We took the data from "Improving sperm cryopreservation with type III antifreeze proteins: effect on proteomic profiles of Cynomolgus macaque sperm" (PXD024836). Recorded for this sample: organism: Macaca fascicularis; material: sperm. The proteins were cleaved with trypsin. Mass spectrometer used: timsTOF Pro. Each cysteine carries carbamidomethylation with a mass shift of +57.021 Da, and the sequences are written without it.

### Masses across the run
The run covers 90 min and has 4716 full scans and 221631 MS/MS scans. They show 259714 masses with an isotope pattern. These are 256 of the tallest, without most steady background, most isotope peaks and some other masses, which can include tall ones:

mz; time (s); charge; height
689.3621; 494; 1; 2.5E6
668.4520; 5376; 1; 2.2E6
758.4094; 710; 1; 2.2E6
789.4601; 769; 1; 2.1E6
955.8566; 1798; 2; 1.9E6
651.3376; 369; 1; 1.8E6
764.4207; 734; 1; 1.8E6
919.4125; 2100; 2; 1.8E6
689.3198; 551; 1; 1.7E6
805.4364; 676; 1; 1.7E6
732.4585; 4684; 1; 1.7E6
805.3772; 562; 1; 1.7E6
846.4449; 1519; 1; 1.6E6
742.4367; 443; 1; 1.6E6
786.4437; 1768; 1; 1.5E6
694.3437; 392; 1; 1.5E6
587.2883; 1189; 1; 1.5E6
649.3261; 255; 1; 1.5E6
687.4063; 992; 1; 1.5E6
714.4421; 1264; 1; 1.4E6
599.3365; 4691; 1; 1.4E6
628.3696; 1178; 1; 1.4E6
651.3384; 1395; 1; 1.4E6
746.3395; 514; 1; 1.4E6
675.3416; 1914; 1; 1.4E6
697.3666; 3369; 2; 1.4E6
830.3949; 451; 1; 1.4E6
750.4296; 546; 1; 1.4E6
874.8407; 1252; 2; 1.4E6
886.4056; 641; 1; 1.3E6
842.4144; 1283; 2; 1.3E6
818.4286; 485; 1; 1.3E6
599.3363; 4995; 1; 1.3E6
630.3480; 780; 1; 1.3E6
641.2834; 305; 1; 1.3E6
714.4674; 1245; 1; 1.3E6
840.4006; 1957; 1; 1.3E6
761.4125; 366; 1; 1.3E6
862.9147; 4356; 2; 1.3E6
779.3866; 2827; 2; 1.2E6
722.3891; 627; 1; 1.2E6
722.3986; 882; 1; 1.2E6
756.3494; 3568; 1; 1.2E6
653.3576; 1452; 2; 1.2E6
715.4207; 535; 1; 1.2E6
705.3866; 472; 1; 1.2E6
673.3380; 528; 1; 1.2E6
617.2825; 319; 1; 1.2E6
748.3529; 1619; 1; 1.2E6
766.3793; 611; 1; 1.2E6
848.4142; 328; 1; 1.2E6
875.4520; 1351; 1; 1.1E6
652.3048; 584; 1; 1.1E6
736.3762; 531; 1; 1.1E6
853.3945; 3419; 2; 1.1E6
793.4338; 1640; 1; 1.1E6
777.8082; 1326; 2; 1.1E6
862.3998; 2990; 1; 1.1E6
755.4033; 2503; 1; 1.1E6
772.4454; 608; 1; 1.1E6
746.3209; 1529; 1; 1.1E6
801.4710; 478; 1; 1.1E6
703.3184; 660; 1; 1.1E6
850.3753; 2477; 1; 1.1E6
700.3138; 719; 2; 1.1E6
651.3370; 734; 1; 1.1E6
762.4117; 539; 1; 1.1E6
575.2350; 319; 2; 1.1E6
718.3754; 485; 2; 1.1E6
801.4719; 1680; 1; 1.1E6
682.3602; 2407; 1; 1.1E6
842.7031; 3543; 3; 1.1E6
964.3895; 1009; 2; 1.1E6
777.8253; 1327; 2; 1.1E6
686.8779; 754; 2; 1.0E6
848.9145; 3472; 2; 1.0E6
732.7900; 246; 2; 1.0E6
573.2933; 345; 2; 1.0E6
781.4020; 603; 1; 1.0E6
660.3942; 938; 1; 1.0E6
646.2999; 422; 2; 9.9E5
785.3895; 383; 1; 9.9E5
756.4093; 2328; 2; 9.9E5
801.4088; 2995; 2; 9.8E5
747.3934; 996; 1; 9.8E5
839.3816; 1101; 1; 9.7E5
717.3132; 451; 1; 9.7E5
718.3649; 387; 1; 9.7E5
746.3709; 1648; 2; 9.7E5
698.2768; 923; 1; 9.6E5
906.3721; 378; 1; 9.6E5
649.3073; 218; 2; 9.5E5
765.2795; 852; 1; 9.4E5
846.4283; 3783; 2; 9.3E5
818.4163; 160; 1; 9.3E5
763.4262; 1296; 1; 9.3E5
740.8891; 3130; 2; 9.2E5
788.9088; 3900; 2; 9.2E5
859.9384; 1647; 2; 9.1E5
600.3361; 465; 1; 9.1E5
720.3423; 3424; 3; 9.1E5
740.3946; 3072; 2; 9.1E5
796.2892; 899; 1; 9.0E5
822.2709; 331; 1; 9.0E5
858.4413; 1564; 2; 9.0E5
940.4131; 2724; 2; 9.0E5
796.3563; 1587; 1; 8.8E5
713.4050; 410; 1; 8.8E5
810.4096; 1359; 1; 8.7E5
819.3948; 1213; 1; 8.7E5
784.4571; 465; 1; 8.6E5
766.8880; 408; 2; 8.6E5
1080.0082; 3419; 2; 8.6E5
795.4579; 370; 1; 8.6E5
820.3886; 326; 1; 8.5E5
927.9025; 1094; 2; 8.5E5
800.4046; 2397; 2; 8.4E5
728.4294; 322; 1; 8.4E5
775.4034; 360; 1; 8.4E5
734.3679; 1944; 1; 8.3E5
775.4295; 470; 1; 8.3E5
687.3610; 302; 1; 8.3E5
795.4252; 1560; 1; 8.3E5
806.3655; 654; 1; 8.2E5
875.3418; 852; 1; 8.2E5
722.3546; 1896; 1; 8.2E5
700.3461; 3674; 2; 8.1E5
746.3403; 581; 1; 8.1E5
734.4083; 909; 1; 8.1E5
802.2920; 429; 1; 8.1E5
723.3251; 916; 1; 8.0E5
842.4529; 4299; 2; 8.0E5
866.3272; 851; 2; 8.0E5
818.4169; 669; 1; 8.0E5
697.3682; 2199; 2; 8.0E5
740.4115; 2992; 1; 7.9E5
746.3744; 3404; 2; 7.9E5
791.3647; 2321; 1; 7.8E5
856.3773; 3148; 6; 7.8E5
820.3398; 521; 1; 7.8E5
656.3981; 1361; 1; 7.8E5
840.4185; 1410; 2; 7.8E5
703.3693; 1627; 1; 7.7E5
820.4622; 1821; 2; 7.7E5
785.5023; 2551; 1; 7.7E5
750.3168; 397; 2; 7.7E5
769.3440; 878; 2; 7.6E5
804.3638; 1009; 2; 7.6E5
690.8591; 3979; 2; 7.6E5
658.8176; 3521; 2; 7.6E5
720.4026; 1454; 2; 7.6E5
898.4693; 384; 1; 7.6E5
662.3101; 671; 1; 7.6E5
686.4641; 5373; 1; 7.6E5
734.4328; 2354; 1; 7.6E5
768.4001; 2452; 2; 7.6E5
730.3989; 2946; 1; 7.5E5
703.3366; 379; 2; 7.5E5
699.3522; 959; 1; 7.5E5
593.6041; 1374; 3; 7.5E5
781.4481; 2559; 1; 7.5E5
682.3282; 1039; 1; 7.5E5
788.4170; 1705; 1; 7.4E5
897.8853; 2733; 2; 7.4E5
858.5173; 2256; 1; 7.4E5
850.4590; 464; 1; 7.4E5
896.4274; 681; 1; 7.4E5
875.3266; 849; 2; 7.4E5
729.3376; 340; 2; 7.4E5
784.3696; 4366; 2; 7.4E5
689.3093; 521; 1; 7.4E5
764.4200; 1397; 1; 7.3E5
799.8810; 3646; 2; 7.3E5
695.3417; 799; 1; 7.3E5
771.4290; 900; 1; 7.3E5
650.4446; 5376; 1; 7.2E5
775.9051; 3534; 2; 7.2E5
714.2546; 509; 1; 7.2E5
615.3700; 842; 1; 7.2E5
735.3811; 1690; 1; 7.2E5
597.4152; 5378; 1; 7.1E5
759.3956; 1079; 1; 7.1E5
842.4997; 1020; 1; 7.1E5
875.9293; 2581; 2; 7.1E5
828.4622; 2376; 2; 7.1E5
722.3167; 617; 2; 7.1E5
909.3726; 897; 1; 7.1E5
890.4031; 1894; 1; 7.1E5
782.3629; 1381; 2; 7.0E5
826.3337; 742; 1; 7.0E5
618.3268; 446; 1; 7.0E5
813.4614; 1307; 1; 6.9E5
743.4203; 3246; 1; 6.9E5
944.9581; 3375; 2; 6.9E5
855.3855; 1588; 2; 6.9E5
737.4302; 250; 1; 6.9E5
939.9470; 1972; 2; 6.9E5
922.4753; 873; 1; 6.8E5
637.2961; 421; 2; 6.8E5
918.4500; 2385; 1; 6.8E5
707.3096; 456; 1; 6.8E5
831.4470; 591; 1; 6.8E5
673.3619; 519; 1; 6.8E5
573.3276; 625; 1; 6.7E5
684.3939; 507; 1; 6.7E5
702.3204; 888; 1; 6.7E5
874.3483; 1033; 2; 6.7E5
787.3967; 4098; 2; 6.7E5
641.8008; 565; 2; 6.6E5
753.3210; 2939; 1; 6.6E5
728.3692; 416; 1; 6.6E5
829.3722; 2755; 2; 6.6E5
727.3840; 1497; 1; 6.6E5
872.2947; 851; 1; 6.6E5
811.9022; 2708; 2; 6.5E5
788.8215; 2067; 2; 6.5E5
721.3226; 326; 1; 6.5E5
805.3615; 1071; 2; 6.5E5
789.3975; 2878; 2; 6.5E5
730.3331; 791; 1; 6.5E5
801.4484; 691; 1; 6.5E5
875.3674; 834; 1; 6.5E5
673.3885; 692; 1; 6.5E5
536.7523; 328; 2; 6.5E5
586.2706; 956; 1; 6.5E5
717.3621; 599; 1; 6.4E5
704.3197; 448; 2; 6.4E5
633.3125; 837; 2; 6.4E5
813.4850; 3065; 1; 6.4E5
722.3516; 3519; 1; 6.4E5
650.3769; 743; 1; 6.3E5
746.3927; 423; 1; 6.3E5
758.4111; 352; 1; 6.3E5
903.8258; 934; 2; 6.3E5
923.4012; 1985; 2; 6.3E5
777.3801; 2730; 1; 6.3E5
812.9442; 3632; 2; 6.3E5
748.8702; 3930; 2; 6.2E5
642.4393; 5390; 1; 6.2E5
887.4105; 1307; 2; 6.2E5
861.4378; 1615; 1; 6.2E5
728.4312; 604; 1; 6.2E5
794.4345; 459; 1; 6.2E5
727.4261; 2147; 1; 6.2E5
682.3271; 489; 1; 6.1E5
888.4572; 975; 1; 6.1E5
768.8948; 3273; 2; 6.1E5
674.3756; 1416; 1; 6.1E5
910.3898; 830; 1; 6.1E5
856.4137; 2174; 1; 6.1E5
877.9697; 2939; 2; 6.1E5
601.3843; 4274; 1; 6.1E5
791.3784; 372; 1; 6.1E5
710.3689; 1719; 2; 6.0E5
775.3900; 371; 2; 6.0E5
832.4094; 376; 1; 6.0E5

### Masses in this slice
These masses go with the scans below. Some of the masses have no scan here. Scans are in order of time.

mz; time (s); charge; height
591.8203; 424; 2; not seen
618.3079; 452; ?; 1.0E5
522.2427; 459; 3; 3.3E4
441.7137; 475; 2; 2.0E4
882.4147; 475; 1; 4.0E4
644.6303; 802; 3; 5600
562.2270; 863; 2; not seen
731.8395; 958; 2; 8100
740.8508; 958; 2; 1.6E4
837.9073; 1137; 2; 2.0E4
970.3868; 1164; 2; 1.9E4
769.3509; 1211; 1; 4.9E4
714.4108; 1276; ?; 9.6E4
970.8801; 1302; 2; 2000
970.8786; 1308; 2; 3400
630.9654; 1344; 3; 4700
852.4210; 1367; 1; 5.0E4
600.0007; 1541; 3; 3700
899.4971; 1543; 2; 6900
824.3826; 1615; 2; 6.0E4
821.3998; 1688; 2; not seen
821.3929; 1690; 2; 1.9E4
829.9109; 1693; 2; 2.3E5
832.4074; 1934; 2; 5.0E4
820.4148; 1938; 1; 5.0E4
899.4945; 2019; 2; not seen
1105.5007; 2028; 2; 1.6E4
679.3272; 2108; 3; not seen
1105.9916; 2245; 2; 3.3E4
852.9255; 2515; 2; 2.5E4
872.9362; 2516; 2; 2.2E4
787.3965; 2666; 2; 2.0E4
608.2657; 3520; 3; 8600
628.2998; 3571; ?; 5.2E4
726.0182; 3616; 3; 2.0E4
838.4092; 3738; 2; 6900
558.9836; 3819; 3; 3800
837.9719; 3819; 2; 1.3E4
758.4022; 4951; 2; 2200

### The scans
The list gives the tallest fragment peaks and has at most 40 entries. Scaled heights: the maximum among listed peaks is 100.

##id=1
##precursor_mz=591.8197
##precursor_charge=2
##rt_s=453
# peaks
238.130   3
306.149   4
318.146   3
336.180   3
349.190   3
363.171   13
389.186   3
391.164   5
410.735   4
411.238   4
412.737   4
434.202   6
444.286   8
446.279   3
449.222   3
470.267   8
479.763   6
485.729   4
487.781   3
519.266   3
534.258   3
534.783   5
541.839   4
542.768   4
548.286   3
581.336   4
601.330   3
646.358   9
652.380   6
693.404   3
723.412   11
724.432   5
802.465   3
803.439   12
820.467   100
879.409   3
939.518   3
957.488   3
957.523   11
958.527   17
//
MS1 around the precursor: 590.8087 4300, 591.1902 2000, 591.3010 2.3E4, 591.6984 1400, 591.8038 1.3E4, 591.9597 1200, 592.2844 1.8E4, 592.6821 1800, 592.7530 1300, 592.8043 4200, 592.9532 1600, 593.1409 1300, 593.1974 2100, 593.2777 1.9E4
Candidate sequences: {"PQHPAAHGVLR": "near certain"}
Marked peaks:
ion	m/z
int(HPA)	306.15
b3	363.17
y8²⁺	410.74
y8²⁺ 13C	411.24
y4	444.29
y10-NH3²⁺	534.78
y6	652.38
y7	723.41
y8-NH3	803.44
y8	820.47
y9	957.52

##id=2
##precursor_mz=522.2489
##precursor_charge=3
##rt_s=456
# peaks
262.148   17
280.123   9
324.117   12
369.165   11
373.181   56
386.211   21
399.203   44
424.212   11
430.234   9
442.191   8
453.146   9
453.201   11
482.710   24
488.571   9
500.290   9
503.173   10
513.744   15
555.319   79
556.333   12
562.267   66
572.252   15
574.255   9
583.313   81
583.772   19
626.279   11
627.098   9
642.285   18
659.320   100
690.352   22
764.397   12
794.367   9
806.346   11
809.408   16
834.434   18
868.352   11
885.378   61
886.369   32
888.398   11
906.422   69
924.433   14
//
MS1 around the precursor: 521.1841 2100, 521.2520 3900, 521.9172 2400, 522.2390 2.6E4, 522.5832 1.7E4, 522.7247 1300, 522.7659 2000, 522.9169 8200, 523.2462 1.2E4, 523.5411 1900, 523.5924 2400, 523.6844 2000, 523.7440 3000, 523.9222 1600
Candidate sequences: {"TDRPLPEN(-17.03)PYHSR": "very likely"}
Marked peaks:
ion	m/z
y2	262.15
int(PEN(-17.03))	324.12
b3	373.18
y3	399.20
b4-NH3	453.20
y8-H2O²⁺	482.71
y12³⁺	488.57
a5	555.32
y4	562.27
b5	583.31
b10²⁺	583.77
y5	659.32
b7	809.41
y7-NH3	868.35
y7	885.38
b8	906.42

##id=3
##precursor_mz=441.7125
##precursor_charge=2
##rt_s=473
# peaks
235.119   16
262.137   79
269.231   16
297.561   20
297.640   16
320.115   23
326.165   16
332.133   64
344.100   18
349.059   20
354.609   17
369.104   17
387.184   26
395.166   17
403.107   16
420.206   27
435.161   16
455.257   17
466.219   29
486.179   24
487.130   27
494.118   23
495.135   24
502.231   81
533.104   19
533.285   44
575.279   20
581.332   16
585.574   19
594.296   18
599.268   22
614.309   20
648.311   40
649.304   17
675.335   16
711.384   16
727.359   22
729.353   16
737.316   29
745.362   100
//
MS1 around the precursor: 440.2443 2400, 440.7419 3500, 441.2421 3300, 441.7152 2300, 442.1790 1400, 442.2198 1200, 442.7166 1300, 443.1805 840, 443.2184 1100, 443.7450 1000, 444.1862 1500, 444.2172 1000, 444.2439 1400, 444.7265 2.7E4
Candidate sequences: {"HPDLGTDK": "near certain"}
Marked peaks:
ion	m/z
b2	235.12
y2	262.14
int(PDL)	326.17
b3-H2O	332.13
int(DLGT)	387.18
y4	420.21
b5-H2O	502.23
y5	533.29
y6	648.31
y7-H2O	727.36
y7	745.36

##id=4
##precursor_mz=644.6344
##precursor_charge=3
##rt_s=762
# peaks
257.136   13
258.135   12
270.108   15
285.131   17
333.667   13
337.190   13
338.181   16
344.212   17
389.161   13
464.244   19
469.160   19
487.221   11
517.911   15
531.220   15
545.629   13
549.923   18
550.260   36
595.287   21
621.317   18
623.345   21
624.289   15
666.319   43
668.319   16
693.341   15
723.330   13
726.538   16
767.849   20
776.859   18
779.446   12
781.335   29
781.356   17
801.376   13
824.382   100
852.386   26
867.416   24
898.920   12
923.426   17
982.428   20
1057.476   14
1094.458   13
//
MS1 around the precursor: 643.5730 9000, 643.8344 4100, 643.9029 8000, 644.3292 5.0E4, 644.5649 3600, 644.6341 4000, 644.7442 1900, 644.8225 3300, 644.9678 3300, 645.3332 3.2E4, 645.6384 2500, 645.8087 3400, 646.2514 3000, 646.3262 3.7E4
Candidate sequences: {"HFPPAAATDTAADAHDPAR": "very likely"}
Marked peaks:
ion	m/z
a2	257.14
b2	285.13
y6²⁺	333.67
int(ATDT)	389.16
y17³⁺	549.92
y5	595.29
b6	621.32
y6	666.32
y7	781.36
y17²⁺	824.38
y8	852.39
y9	923.43

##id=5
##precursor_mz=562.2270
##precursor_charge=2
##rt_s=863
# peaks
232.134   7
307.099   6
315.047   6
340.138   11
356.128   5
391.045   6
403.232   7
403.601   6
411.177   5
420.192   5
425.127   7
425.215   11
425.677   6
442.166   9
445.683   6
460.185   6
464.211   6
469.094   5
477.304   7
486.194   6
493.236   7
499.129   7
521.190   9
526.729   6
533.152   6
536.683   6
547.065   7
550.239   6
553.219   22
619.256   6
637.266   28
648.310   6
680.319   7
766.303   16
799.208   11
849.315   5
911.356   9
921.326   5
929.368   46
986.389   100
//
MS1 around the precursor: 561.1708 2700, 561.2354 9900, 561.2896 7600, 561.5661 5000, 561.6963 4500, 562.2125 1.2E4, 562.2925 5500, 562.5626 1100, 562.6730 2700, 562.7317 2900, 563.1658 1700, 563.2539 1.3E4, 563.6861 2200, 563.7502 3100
Candidate sequences: {"HGYESACSGR": "near certain"}
Marked peaks:
ion	m/z
b3-H2O	340.14
y5	550.24
precursor-H2O²⁺	553.22
y6-H2O	619.26
y6	637.27
y7	766.30
y8-H2O	911.36
y8	929.37
y9	986.39

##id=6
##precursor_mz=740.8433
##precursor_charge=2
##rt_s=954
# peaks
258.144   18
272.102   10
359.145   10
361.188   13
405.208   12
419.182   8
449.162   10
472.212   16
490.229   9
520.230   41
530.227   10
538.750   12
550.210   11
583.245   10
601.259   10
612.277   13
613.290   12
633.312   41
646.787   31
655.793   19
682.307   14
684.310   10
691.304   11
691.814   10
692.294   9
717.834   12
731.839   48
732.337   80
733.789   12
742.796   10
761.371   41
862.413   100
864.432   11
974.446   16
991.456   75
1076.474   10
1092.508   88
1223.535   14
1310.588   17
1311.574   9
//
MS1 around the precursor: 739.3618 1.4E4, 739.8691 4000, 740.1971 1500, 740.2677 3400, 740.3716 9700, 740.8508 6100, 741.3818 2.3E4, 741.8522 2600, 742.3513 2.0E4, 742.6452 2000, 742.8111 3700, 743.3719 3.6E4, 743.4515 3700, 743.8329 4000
Candidate sequences: {"VASMTETQIDETR": "near certain"}
Marked peaks:
ion	m/z
b3	258.14
y3	405.21
int(SMTE)	449.16
b5-H2O	472.21
b5	490.23
y4	520.23
b6-H2O	601.26
y10²⁺	612.28
y5	633.31
y11-H2O²⁺	646.79
y11²⁺	655.79
y12-H2O²⁺	682.31
y12²⁺	691.30
precursor-H2O²⁺	731.84
precursor-NH3²⁺	732.34
y6	761.37
y7	862.41
y8-NH3	974.45
y8	991.46
b10	1076.47
y9	1092.51
y10	1223.54
y11	1310.59

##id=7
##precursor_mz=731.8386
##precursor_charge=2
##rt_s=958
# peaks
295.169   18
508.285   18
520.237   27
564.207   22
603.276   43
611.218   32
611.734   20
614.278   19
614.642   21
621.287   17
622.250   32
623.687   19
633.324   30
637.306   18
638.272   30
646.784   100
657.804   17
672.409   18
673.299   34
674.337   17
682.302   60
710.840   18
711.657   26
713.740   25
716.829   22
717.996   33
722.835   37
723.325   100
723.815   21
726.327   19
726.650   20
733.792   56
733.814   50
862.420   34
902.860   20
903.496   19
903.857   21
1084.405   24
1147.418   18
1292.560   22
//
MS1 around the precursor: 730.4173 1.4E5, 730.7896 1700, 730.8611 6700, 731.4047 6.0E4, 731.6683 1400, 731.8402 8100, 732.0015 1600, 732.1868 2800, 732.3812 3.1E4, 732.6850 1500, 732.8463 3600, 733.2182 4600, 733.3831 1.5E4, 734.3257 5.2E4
Candidate sequences: {"VASMT(-18.01)ETQIDETR": "long shot", "VAS(-18.01)MTETQIDETR": "long shot", "VASMTE(-18.01)TQIDETR": "long shot"}
Too few site-determining ions to place the modification firmly.
Marked peaks (first sequence):
ion	m/z
y4	520.24
y10²⁺	603.28
y5	633.32
y11-NH3²⁺	638.27
y11²⁺	646.78
y12-H2O²⁺	673.30
y12²⁺	682.30
precursor-H2O²⁺	722.84
precursor-NH3²⁺	723.33
y7	862.42
y11	1292.56

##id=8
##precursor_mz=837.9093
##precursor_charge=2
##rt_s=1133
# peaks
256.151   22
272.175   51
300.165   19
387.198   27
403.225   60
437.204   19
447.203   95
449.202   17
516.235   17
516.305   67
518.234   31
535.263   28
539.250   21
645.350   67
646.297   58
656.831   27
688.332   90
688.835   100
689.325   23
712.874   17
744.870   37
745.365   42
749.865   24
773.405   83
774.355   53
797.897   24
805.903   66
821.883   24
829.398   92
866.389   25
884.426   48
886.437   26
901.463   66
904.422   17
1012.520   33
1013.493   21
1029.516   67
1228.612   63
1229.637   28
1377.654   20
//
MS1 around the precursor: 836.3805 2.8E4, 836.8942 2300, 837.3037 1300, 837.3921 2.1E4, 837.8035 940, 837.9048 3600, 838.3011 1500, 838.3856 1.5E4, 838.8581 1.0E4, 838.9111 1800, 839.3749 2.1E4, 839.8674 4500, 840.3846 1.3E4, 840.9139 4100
Candidate sequences: {"WLM(+15.99)AQQQQELQQK": "near certain"}
Marked peaks:
ion	m/z
a2	272.18
b2	300.17
y3	403.23
b3	447.20
y4	516.31
b4	518.23
y5	645.35
b5	646.30
y11²⁺	688.33
y11²⁺ 13C	688.84
y12-CH4SO²⁺	712.87
y12²⁺	744.87
y12²⁺ 13C	745.37
y6	773.41
b6	774.36
precursor-NH3²⁺	829.40
y7-NH3	884.43
y7	901.46
y8-NH3	1012.52
y8	1029.52
y10	1228.61

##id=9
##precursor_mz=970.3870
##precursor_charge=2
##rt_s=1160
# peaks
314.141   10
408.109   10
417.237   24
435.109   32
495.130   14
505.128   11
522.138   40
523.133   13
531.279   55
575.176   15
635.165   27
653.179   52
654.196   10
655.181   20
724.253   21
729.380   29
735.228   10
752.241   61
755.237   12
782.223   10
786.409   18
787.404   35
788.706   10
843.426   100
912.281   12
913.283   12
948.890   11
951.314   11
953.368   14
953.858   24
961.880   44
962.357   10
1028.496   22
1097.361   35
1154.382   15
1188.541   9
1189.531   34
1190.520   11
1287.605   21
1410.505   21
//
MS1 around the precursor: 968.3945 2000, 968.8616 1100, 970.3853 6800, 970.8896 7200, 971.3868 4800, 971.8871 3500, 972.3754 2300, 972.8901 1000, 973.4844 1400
Candidate sequences: {"CCNSMVCNAGGPTNLER": "near certain"}
Marked peaks:
ion	m/z
y3	417.24
b3	435.11
b4	522.14
y4	531.28
b5-H2O	635.17
b5	653.18
a6	724.25
y6	729.38
b6-NH3	735.23
b6	752.24
y7	786.41
y8	843.43
b7	912.28
b7 13C	913.28
precursor-NH3²⁺	961.88
y10	1028.50
b9	1097.36
b10	1154.38
y11	1188.54
y12	1287.61

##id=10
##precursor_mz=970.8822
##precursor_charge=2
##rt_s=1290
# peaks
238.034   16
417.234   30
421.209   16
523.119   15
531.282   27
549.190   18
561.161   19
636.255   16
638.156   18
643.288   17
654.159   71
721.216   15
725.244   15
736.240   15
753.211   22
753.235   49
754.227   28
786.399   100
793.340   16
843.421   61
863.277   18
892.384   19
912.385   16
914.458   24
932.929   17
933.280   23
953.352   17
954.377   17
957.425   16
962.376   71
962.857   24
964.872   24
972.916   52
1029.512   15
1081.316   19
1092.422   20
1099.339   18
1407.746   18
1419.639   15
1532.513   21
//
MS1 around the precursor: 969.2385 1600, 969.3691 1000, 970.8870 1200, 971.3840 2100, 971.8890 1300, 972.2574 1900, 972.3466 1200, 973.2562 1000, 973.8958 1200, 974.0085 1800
Against scan 9, this peptide measures about 0.99 Da heavier. Shared peaks include scan 9's y4, y7 and y8. Moved by the same mass: that scan's b4 to 523.12, b5 to 654.16.
Candidate sequences: {"CCN(+0.98)SMVCNAGGPTNLER": "very likely"}
Marked peaks:
ion	m/z
b4	523.12
y4	531.28
b5	654.16
y7	786.40
y8	843.42
y9	914.46
b9-NH3	1081.32

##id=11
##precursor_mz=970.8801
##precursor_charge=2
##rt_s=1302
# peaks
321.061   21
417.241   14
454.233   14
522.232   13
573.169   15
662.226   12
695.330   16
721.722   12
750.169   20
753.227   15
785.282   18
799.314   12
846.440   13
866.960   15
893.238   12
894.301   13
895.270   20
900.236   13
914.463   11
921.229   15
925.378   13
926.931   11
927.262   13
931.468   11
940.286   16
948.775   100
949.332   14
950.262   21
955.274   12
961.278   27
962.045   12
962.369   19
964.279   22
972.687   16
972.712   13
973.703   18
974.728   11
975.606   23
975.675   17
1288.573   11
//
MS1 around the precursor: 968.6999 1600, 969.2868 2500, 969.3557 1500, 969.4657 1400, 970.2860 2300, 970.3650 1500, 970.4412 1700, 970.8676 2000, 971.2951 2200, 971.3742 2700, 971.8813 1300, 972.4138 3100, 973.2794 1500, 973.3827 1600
Candidate sequences: {"CCNSMVCN(+0.98)AGGPTNLER": "long shot", "CCN(+0.98)SMVCNAGGPTNLER": "long shot"}
Too few site-determining ions to place the modification firmly.
Marked peaks (first sequence):
ion	m/z
y3	417.24
b7-NH3	895.27
y9	914.46
precursor-NH3²⁺	962.37
y12	1288.57

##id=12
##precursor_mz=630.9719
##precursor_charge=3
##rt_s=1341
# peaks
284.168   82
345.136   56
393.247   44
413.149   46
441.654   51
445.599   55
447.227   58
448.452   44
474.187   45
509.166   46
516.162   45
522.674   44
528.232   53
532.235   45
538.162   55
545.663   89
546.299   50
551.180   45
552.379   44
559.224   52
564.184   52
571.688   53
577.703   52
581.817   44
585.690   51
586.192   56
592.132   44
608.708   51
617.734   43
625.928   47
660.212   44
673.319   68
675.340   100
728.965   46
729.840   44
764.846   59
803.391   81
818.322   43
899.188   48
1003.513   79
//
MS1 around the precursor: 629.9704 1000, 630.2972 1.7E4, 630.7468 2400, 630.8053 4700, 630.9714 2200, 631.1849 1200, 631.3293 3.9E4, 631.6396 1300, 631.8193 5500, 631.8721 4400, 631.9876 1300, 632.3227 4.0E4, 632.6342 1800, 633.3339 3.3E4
Candidate sequences: {"IGSASEGAQSSLQEVYHK": "very likely"}
Marked peaks:
ion	m/z
y2	284.17
int(ASEG)	345.14
y3	447.23
y4	546.30
b8	673.32
y5	675.34
y13-NH3²⁺	729.84
y6	803.39
y8	1003.51

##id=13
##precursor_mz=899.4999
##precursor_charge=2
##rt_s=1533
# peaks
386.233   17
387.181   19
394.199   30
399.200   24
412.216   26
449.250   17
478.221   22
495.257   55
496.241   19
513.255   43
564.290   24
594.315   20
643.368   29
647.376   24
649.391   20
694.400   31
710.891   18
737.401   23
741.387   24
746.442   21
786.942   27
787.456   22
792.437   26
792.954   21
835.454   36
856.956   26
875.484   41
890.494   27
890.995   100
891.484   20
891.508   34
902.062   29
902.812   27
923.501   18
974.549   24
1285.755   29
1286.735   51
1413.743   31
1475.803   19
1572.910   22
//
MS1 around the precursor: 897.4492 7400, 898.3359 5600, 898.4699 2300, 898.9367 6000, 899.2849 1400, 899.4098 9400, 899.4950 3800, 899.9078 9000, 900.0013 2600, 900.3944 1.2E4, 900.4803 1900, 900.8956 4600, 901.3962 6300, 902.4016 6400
Candidate sequences: {"PQVSTPTLVEVSRSLGK": "near certain"}
Marked peaks:
ion	m/z
y4-H2O	386.23
int(STPT)	387.18
b4-H2O	394.20
b4	412.22
b5-H2O	495.26
b5-NH3	496.24
b5	513.26
y12²⁺	643.37
y6	647.38
y14²⁺	737.40
b14²⁺	741.39
y7	746.44
y15²⁺	786.94
y8	875.48
precursor-H2O²⁺	890.49
precursor-NH3²⁺	891.00
b9	923.50
y9	974.55

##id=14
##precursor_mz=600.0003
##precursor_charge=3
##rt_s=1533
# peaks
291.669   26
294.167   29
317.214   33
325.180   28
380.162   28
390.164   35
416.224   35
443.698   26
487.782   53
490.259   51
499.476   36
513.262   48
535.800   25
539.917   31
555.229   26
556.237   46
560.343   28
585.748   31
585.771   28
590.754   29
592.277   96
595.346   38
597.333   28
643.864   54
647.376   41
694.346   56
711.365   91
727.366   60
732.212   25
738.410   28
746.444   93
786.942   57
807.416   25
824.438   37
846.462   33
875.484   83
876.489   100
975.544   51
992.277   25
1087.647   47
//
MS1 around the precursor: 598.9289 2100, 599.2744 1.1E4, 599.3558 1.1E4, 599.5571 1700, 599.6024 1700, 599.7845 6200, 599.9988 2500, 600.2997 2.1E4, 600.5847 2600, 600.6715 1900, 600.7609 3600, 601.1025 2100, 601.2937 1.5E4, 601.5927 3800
The same neutral mass as scan 13, in a different charge state and at about the same time. Recurring here: scan 13's b5, y6, y7, y8 and y15²⁺.
Candidate sequences: {"PQVSTPTLVEVSRSLGK": "near certain"}
Marked peaks:
ion	m/z
y3	317.21
b3	325.18
y9²⁺	487.78
b5	513.26
y10-NH3²⁺	535.80
y5	560.34
y6	647.38
b7-NH3	694.35
b7	711.37
y7	746.44
y15²⁺	786.94
b8-NH3	807.42
b8	824.44
y8	875.48
y10	1087.65

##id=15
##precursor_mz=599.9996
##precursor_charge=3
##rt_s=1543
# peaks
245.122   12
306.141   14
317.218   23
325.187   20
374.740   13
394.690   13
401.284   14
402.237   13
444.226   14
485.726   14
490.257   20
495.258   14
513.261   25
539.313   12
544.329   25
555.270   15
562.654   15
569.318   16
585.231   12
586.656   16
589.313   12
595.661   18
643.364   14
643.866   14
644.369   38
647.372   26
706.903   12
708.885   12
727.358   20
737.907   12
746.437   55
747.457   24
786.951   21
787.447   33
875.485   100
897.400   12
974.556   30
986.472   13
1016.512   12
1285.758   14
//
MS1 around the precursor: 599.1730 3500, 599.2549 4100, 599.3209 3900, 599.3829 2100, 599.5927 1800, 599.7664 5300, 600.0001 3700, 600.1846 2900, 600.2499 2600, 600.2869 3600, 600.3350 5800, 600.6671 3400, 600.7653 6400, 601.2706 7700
Same precursor as scan 14 and at about the same time. The peaks in common include that scan's b3, b5, y3, y6, y7, y8 and y15²⁺.
Candidate sequences: {"PQVSTPTLVEVSRSLGK": "near certain"}
Marked peaks:
ion	m/z
y3	317.22
b3	325.19
b5-H2O	495.26
b5	513.26
y10²⁺	544.33
y6	647.37
y7	746.44
y15²⁺	786.95
y15²⁺ 13C	787.45
y8	875.49
y9	974.56
y12	1285.76

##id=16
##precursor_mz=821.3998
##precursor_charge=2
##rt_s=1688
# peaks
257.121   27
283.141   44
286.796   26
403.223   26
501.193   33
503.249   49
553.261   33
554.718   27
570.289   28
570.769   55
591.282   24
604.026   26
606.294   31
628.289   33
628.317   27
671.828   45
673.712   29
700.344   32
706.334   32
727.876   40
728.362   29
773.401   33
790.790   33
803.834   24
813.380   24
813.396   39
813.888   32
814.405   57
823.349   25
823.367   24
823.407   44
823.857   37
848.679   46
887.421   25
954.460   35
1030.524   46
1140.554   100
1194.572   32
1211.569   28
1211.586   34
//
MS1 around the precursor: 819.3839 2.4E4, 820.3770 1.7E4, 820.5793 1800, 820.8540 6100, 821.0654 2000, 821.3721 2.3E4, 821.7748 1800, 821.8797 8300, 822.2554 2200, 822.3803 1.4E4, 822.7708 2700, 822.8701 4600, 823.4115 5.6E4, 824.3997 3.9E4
Candidate sequences: {"WLMAQQQ(-17.03)QELQQK": "long shot", "WLMAQ(-17.03)QQQELQQK": "long shot", "WLMAQQ(-17.03)QQELQQK": "long shot"}
Too few site-determining ions to place the modification firmly.
Marked peaks (first sequence):
ion	m/z
y3	403.22
y9²⁺	570.77
y10²⁺	606.29
y5-NH3	628.32
y11²⁺	671.83
y12²⁺	728.36
y6	773.40
y9	1140.55
y10-NH3	1194.57
y10	1211.59

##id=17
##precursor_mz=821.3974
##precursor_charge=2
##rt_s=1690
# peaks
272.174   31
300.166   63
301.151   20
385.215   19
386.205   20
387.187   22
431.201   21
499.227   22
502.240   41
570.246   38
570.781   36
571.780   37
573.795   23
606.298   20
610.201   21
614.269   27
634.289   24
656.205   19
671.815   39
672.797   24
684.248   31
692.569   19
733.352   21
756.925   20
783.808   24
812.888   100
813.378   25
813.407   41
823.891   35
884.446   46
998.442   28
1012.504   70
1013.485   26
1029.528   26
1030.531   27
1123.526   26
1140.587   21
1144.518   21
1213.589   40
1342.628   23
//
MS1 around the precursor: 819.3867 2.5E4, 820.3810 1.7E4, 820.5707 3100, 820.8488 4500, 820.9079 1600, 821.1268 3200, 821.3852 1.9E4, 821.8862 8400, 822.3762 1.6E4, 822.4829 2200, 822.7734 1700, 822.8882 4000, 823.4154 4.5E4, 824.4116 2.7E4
Candidate sequences: {"WLMAQQQQ(-17.03)ELQQK": "long shot", "WLMAQQQ(-17.03)QELQQK": "long shot", "WLMAQ(-17.03)QQQELQQK": "long shot"}
Too few site-determining ions to place the modification firmly.
Marked peaks (first sequence):
ion	m/z
a2	272.17
b2	300.17
y3-H2O	385.22
y3-NH3	386.21
b3	431.20
b4	502.24
y9²⁺	570.78
y10²⁺	606.30
y11²⁺	671.82
precursor-NH3²⁺	812.89
y7	884.45
y8	1012.50
y9-NH3	1123.53
y11	1342.63

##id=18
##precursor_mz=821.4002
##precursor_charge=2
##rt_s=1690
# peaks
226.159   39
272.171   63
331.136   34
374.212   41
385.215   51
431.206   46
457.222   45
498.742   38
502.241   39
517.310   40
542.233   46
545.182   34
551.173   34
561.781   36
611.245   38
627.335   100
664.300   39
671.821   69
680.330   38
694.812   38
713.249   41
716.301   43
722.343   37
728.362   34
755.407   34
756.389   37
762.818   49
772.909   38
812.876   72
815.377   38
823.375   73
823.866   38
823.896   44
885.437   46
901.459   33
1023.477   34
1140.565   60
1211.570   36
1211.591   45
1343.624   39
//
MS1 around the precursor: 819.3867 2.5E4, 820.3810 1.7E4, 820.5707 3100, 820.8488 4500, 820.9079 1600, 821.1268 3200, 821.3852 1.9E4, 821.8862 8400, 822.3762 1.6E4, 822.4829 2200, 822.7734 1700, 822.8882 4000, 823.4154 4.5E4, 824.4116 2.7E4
Candidate sequences: {"WLMAQ(-17.03)QQQELQQK": "long shot", "WLMAQQ(-17.03)QQELQQK": "long shot"}
Too few site-determining ions to place the modification firmly.
Marked peaks (first sequence):
ion	m/z
a2	272.17
y3-H2O	385.22
b3	431.21
b4	502.24
y9-H2O²⁺	561.78
y5-H2O	627.34
y11²⁺	671.82
y12²⁺	728.36
y6-H2O	755.41
y6-NH3	756.39
precursor-NH3²⁺	812.88
y7	901.46
y9	1140.57
y10	1211.59

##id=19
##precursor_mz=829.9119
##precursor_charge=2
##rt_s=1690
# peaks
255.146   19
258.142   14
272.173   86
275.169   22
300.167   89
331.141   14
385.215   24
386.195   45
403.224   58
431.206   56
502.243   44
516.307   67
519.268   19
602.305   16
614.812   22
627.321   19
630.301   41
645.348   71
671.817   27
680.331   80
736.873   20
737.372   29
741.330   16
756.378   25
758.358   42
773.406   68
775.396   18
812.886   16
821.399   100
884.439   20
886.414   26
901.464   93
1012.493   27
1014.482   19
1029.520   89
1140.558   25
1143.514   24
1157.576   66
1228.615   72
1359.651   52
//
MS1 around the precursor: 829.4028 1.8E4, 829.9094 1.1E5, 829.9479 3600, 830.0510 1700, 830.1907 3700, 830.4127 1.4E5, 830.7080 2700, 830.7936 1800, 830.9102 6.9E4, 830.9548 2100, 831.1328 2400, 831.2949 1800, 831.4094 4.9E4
Against scan 8, the neutral mass is about 15.99 Da lighter. Recurring here: that scan's b2, y3, y4, y5, y6, y7, y8 and y10. Moved by the same mass, divided by the ion's charge: that scan's b3 to 431.21, b4 to 502.24, b5 to 630.30, b6 to 758.36, y11²⁺ to 680.33.
Candidate sequences: {"WLMAQQQQELQQK": "near certain"}
Marked peaks:
ion	m/z
y2-NH3	258.14
a2	272.17
y2	275.17
b2	300.17
int(MAQ)	331.14
y3-H2O	385.22
y3-NH3	386.20
y3	403.22
b3	431.21
b4	502.24
y4	516.31
a5	602.31
y10²⁺	614.81
b5	630.30
y5	645.35
y11-NH3²⁺	671.82
y11²⁺	680.33
y12²⁺	736.87
y12²⁺ 13C	737.37
b6-NH3	741.33
y6-NH3	756.38
b6	758.36
y6	773.41
precursor-NH3²⁺	821.40
y7-NH3	884.44
b7	886.41
y7	901.46
y8-NH3	1012.49
y8	1029.52
y9-NH3	1140.56
b9	1143.51
y9	1157.58
y10	1228.62
y11	1359.65

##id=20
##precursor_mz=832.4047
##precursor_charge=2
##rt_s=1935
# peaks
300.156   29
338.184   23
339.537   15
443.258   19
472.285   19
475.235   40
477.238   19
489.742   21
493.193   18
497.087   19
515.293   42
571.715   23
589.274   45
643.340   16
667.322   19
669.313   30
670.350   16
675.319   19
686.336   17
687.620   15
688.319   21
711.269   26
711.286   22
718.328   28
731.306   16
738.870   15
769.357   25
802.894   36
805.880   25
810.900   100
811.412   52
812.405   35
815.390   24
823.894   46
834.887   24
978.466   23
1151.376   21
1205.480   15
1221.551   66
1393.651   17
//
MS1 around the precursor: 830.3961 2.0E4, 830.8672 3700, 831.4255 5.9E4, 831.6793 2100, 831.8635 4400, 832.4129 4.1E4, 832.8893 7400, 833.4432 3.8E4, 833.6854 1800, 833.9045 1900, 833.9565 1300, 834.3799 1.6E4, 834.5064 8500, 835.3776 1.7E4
Candidate sequences: {"SIAK(+43.01)AGDFLENHYR": "long shot", "(+43.01)-SIAKAGDFLENHYR": "long shot"}
Too few site-determining ions to place the modification firmly.
Marked peaks (first sequence):
ion	m/z
y2	338.18
b4	443.26
y3	475.24
y7²⁺	489.74
y4	589.27
b7-NH3	669.31
b7	686.34
y11-NH3²⁺	688.32
y5	718.33
b8-H2O	815.39
precursor-NH3²⁺	823.89
y7	978.47
y10	1221.55

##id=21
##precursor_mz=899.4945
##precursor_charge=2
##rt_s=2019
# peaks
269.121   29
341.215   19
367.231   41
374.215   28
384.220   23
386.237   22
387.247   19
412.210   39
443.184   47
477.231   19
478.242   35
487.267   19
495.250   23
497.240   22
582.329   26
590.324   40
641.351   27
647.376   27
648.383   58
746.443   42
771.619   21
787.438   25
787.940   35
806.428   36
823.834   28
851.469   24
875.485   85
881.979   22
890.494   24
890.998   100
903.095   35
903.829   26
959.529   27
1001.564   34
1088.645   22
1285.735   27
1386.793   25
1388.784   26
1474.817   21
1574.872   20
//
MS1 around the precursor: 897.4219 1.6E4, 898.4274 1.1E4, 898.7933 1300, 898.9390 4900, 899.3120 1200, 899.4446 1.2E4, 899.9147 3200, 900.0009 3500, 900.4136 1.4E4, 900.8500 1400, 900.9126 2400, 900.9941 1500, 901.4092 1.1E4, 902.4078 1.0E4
The same neutral mass as scan 15, in a different charge state, but 8 min later. The peaks in common include scan 15's y6, y7, y8 and y12.
Candidate sequences: {"PQVSTPTLVEVSRSLGK": "very likely"}
Marked peaks:
ion	m/z
y4-H2O	386.24
b5-H2O	495.25
y6	647.38
y7	746.44
b8-H2O	806.43
y8	875.49
precursor-H2O²⁺	890.49
y12	1285.74

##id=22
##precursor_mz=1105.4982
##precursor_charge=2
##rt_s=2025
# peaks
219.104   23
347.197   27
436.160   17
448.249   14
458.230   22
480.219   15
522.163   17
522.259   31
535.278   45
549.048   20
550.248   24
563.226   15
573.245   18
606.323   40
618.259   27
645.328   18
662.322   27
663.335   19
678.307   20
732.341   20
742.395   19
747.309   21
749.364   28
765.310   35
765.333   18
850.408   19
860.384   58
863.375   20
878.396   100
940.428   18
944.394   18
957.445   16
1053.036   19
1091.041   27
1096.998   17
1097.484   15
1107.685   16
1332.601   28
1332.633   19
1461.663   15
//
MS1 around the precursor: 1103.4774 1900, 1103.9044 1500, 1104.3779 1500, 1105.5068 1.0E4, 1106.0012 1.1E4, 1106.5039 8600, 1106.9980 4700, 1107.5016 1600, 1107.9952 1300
Candidate sequences: {"IGCFALSEPGNGSDAGAASTTAR": "very likely"}
Marked peaks:
ion	m/z
y3	347.20
int(GCFA)	436.16
y4	448.25
y5	535.28
y6	606.32
b6	662.32
b7	749.36
a8	850.41
b8-H2O	860.38
b8	878.40
y20²⁺	940.43
b9-H2O	957.45
precursor-NH3²⁺	1097.00
y15	1332.60
y16	1461.66

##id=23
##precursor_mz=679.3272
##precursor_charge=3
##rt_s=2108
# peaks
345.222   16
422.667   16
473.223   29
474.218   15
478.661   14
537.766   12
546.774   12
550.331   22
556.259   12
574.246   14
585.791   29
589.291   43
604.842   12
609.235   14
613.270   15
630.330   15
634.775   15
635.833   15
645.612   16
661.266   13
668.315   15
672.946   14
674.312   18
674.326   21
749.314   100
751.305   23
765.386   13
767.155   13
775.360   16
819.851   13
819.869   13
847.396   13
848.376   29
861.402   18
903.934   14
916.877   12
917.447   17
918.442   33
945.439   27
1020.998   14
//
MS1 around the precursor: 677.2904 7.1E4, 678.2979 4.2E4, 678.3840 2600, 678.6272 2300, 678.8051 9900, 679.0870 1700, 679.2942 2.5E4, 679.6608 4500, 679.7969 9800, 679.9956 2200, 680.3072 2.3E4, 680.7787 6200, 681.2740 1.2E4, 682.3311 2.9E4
Candidate sequences: {"NALVSHLDGTT(-18.01)PVCEDIGR": "long shot", "NALVSHLDGT(-18.01)TPVCEDIGR": "long shot", "NALVS(-18.01)HLDGTTPVCEDIGR": "long shot", "NALVSHLD(-18.01)GTTPVCEDIGR": "long shot"}
Too few site-determining ions to place the modification firmly.
Marked peaks (first sequence):
ion	m/z
y3	345.22
y8²⁺	473.22
b11-NH3²⁺	537.77
y10-H2O²⁺	556.26
b12-H2O²⁺	585.79
y5	589.29
y6	749.31
y15²⁺	819.87
y7	848.38
y17-NH3²⁺	917.45
y8	945.44

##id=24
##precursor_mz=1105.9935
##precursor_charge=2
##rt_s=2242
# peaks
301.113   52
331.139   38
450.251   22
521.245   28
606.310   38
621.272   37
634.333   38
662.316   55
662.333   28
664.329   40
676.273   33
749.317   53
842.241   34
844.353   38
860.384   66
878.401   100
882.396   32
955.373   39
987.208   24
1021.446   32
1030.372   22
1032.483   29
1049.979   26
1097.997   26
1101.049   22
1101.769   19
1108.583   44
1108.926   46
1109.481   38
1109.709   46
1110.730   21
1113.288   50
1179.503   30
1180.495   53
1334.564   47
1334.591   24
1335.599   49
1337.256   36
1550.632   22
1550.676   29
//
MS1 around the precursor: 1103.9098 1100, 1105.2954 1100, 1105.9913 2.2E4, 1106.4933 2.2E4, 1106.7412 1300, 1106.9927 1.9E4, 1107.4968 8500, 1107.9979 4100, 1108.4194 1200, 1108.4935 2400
Candidate sequences: {"IGCFALSEPGN(+0.98)GSDAGAASTTAR": "long shot"}
Marked peaks:
ion	m/z
b3	331.14
y6	606.31
a6	634.33
b6	662.33
b8-H2O	860.38
b8	878.40
b10	1032.48
y13	1179.50

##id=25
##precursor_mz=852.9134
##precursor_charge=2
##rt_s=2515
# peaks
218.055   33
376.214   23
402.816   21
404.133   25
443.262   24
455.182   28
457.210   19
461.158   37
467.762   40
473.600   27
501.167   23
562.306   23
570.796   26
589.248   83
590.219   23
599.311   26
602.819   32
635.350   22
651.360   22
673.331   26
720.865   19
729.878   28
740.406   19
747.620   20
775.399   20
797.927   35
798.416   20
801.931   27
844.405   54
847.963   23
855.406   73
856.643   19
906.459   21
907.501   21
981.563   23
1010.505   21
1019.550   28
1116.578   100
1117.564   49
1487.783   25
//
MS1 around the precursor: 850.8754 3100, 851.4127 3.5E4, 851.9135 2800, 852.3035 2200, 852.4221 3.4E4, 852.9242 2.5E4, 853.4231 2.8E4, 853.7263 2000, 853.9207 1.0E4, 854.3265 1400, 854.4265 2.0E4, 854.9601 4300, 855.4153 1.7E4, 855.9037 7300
Candidate sequences: {"CGWGKPISESLESVR": "very likely"}
Marked peaks:
ion	m/z
b3	404.13
b4	461.16
b5	589.25
y12²⁺	651.36
precursor-NH3²⁺	844.41
y8	906.46
y9	1019.55
y10	1116.58
y13	1487.78

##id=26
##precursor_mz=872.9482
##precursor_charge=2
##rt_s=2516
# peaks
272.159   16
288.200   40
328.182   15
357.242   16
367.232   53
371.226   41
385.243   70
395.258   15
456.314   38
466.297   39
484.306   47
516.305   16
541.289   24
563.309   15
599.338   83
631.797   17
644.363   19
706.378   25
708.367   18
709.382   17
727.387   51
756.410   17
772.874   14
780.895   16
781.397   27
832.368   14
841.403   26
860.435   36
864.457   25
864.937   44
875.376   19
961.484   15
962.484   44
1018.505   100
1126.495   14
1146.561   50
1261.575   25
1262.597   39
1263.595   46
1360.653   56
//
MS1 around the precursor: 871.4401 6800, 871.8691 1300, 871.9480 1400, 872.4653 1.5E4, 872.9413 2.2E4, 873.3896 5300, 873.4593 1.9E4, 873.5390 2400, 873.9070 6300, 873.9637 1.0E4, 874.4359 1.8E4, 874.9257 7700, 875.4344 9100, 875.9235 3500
Candidate sequences: {"LASLVDQGTSEQIDLR": "near certain"}
Marked peaks:
ion	m/z
b3	272.16
y2	288.20
int(LVD)	328.18
b4-H2O	367.23
int(ASLV)	371.23
b4	385.24
a5	456.31
b5-H2O	466.30
b5	484.31
y4	516.31
b6	599.34
y5	644.36
b7-H2O	709.38
b7	727.39
y14²⁺	780.90
y14²⁺ 13C	781.40
y7	860.44
y8	961.48
y9	1018.51
y10	1146.56
y11	1261.58
y12	1360.65

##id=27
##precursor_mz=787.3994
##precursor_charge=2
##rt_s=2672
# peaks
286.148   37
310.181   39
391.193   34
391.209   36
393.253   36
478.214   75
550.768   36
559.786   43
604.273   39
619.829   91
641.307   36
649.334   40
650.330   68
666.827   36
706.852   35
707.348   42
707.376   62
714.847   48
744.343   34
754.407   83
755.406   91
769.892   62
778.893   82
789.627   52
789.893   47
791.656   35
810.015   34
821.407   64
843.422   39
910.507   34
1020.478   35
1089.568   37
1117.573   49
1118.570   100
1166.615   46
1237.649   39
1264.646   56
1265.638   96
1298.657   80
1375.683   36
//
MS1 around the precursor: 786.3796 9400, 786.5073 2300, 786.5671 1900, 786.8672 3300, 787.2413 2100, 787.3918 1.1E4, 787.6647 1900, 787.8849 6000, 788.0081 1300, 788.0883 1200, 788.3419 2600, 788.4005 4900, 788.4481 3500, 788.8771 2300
Candidate sequences: {"YLNSWRPSLFYK": "near certain"}
Marked peaks:
ion	m/z
b3	391.19
b9-NH3²⁺	550.77
y10²⁺	649.33
y6	754.41
precursor-NH3²⁺	778.89
y7	910.51
b9	1117.57
b10	1264.65

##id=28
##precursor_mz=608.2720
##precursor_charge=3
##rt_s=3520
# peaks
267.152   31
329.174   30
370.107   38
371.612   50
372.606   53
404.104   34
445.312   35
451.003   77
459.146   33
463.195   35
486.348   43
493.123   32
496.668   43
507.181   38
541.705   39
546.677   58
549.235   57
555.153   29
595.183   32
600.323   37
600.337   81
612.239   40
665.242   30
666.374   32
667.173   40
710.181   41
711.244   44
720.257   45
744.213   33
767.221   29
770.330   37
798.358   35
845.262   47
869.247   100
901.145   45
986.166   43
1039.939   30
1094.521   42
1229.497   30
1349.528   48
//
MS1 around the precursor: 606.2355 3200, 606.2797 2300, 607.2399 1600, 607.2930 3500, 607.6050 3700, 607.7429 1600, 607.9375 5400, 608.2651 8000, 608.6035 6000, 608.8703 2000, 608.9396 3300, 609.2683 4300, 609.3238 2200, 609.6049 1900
Candidate sequences: unassigned

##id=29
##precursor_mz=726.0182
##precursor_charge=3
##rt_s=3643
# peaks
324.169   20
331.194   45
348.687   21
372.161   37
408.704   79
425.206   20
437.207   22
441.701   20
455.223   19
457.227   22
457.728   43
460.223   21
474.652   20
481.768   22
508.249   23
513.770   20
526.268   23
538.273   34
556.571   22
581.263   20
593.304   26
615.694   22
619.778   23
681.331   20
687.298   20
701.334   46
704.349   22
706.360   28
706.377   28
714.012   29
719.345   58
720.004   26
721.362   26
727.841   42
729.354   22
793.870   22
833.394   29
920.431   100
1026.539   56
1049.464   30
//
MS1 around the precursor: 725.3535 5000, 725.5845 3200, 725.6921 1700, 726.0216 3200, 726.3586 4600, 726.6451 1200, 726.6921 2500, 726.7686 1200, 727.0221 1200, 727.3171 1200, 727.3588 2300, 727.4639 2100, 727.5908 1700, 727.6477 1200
Candidate sequences: no reliable match

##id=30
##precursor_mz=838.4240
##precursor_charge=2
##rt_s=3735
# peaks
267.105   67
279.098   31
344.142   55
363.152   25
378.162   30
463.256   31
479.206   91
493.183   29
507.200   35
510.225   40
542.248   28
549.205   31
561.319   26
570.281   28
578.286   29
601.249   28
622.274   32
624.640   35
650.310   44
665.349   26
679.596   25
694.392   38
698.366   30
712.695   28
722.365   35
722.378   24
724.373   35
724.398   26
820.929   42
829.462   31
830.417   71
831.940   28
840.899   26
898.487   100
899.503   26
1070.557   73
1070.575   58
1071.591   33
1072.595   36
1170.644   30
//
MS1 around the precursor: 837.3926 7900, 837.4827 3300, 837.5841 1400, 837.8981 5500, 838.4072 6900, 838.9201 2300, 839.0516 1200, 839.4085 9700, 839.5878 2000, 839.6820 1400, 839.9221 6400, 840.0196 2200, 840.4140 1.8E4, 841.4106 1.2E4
Candidate sequences: {"N(+0.98)LDYVATSIHEAITK": "likely"}
Marked peaks:
ion	m/z
b3	344.14
int(DYV)	378.16
b4	507.20
y5	561.32
y6	698.37
y13²⁺	724.37
y8	898.49
y10	1070.58

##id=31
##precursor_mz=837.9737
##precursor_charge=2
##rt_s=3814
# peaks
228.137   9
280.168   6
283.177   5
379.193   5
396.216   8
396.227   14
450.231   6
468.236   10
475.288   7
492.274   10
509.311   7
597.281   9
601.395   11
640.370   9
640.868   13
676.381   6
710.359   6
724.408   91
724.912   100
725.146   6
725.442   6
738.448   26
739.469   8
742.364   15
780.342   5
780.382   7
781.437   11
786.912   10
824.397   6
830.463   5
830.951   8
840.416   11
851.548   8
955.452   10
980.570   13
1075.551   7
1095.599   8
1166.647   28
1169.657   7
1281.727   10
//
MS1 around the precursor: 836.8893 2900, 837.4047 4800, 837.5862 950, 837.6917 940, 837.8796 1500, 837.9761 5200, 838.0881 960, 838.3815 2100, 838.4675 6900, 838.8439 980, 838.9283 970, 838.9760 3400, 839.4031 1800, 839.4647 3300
Candidate sequences: {"LNPALADELHSLLIR": "near certain"}
Marked peaks:
ion	m/z
b2	228.14
b4-NH3	379.19
b4	396.23
b5-NH3	492.27
b5	509.31
y5	601.40
y11²⁺	640.37
y11²⁺ 13C	640.87
y13²⁺	724.41
y13²⁺ 13C	724.91
y6	738.45
y14²⁺	781.44
y7	851.55
y8	980.57
y9	1095.60
y10	1166.65

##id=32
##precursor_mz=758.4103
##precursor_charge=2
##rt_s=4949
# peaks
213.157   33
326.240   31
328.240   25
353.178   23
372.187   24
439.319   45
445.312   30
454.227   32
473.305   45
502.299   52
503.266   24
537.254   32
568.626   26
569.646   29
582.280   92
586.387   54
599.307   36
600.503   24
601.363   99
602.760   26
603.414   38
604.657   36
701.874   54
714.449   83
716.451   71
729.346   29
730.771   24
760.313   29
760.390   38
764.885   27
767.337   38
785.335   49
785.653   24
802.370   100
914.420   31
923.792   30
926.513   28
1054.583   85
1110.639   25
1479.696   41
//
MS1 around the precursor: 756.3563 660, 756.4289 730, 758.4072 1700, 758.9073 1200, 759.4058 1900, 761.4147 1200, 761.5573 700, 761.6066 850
Candidate sequences: {"VLLLFQPNELQAM": "near certain"}
Marked peaks:
ion	m/z
b2	213.16
b3	326.24
b4	439.32
int(PNEL)	454.23
int(LLFQ)	502.30
int(PNELQ)	582.28
b5	586.39
b6	714.45
y7-NH3	785.34
y7	802.37
b9	1054.58

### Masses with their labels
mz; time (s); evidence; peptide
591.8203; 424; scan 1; PQHPAAHGVLR
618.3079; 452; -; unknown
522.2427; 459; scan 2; TDRPLPEN(-17.03)PYHSR
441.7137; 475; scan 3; HPDLGTDK
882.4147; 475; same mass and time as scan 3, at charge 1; HPDLGTDK
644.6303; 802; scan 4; HFPPAAATDTAADAHDPAR
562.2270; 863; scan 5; HGYESACSGR
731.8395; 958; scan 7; VASMT(-18.01)ETQIDETR (site uncertain)
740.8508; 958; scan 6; VASMTETQIDETR
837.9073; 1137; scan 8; WLM(+15.99)AQQQQELQQK
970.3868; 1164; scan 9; CCNSMVCNAGGPTNLER
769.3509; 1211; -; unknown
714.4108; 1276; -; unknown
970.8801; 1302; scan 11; CCNSMVCN(+0.98)AGGPTNLER (only a guess)
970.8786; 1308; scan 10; CCN(+0.98)SMVCNAGGPTNLER
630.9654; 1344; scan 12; IGSASEGAQSSLQEVYHK
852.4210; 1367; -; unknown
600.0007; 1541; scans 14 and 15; PQVSTPTLVEVSRSLGK
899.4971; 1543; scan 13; PQVSTPTLVEVSRSLGK
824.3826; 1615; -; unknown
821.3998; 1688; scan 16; WLMAQQQ(-17.03)QELQQK (only a guess)
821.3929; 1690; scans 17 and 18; WLMAQQQQ(-17.03)ELQQK (only a guess)
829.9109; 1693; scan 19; WLMAQQQQELQQK
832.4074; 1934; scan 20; SIAK(+43.01)AGDFLENHYR (only a guess)
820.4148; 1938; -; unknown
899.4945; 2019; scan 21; PQVSTPTLVEVSRSLGK
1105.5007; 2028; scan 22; IGCFALSEPGNGSDAGAASTTAR
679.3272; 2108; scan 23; NALVSHLDGTT(-18.01)PVCEDIGR (only a guess)
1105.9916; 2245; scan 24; IGCFALSEPGN(+0.98)GSDAGAASTTAR (only a guess)
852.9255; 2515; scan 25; CGWGKPISESLESVR
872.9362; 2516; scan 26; LASLVDQGTSEQIDLR
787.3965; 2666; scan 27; YLNSWRPSLFYK
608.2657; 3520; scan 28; unknown
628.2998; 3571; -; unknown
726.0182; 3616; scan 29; unknown
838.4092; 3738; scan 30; N(+0.98)LDYVATSIHEAITK (uncertain)
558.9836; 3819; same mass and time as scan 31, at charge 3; LNPALADELHSLLIR
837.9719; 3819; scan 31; LNPALADELHSLLIR
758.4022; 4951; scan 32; VLLLFQPNELQAM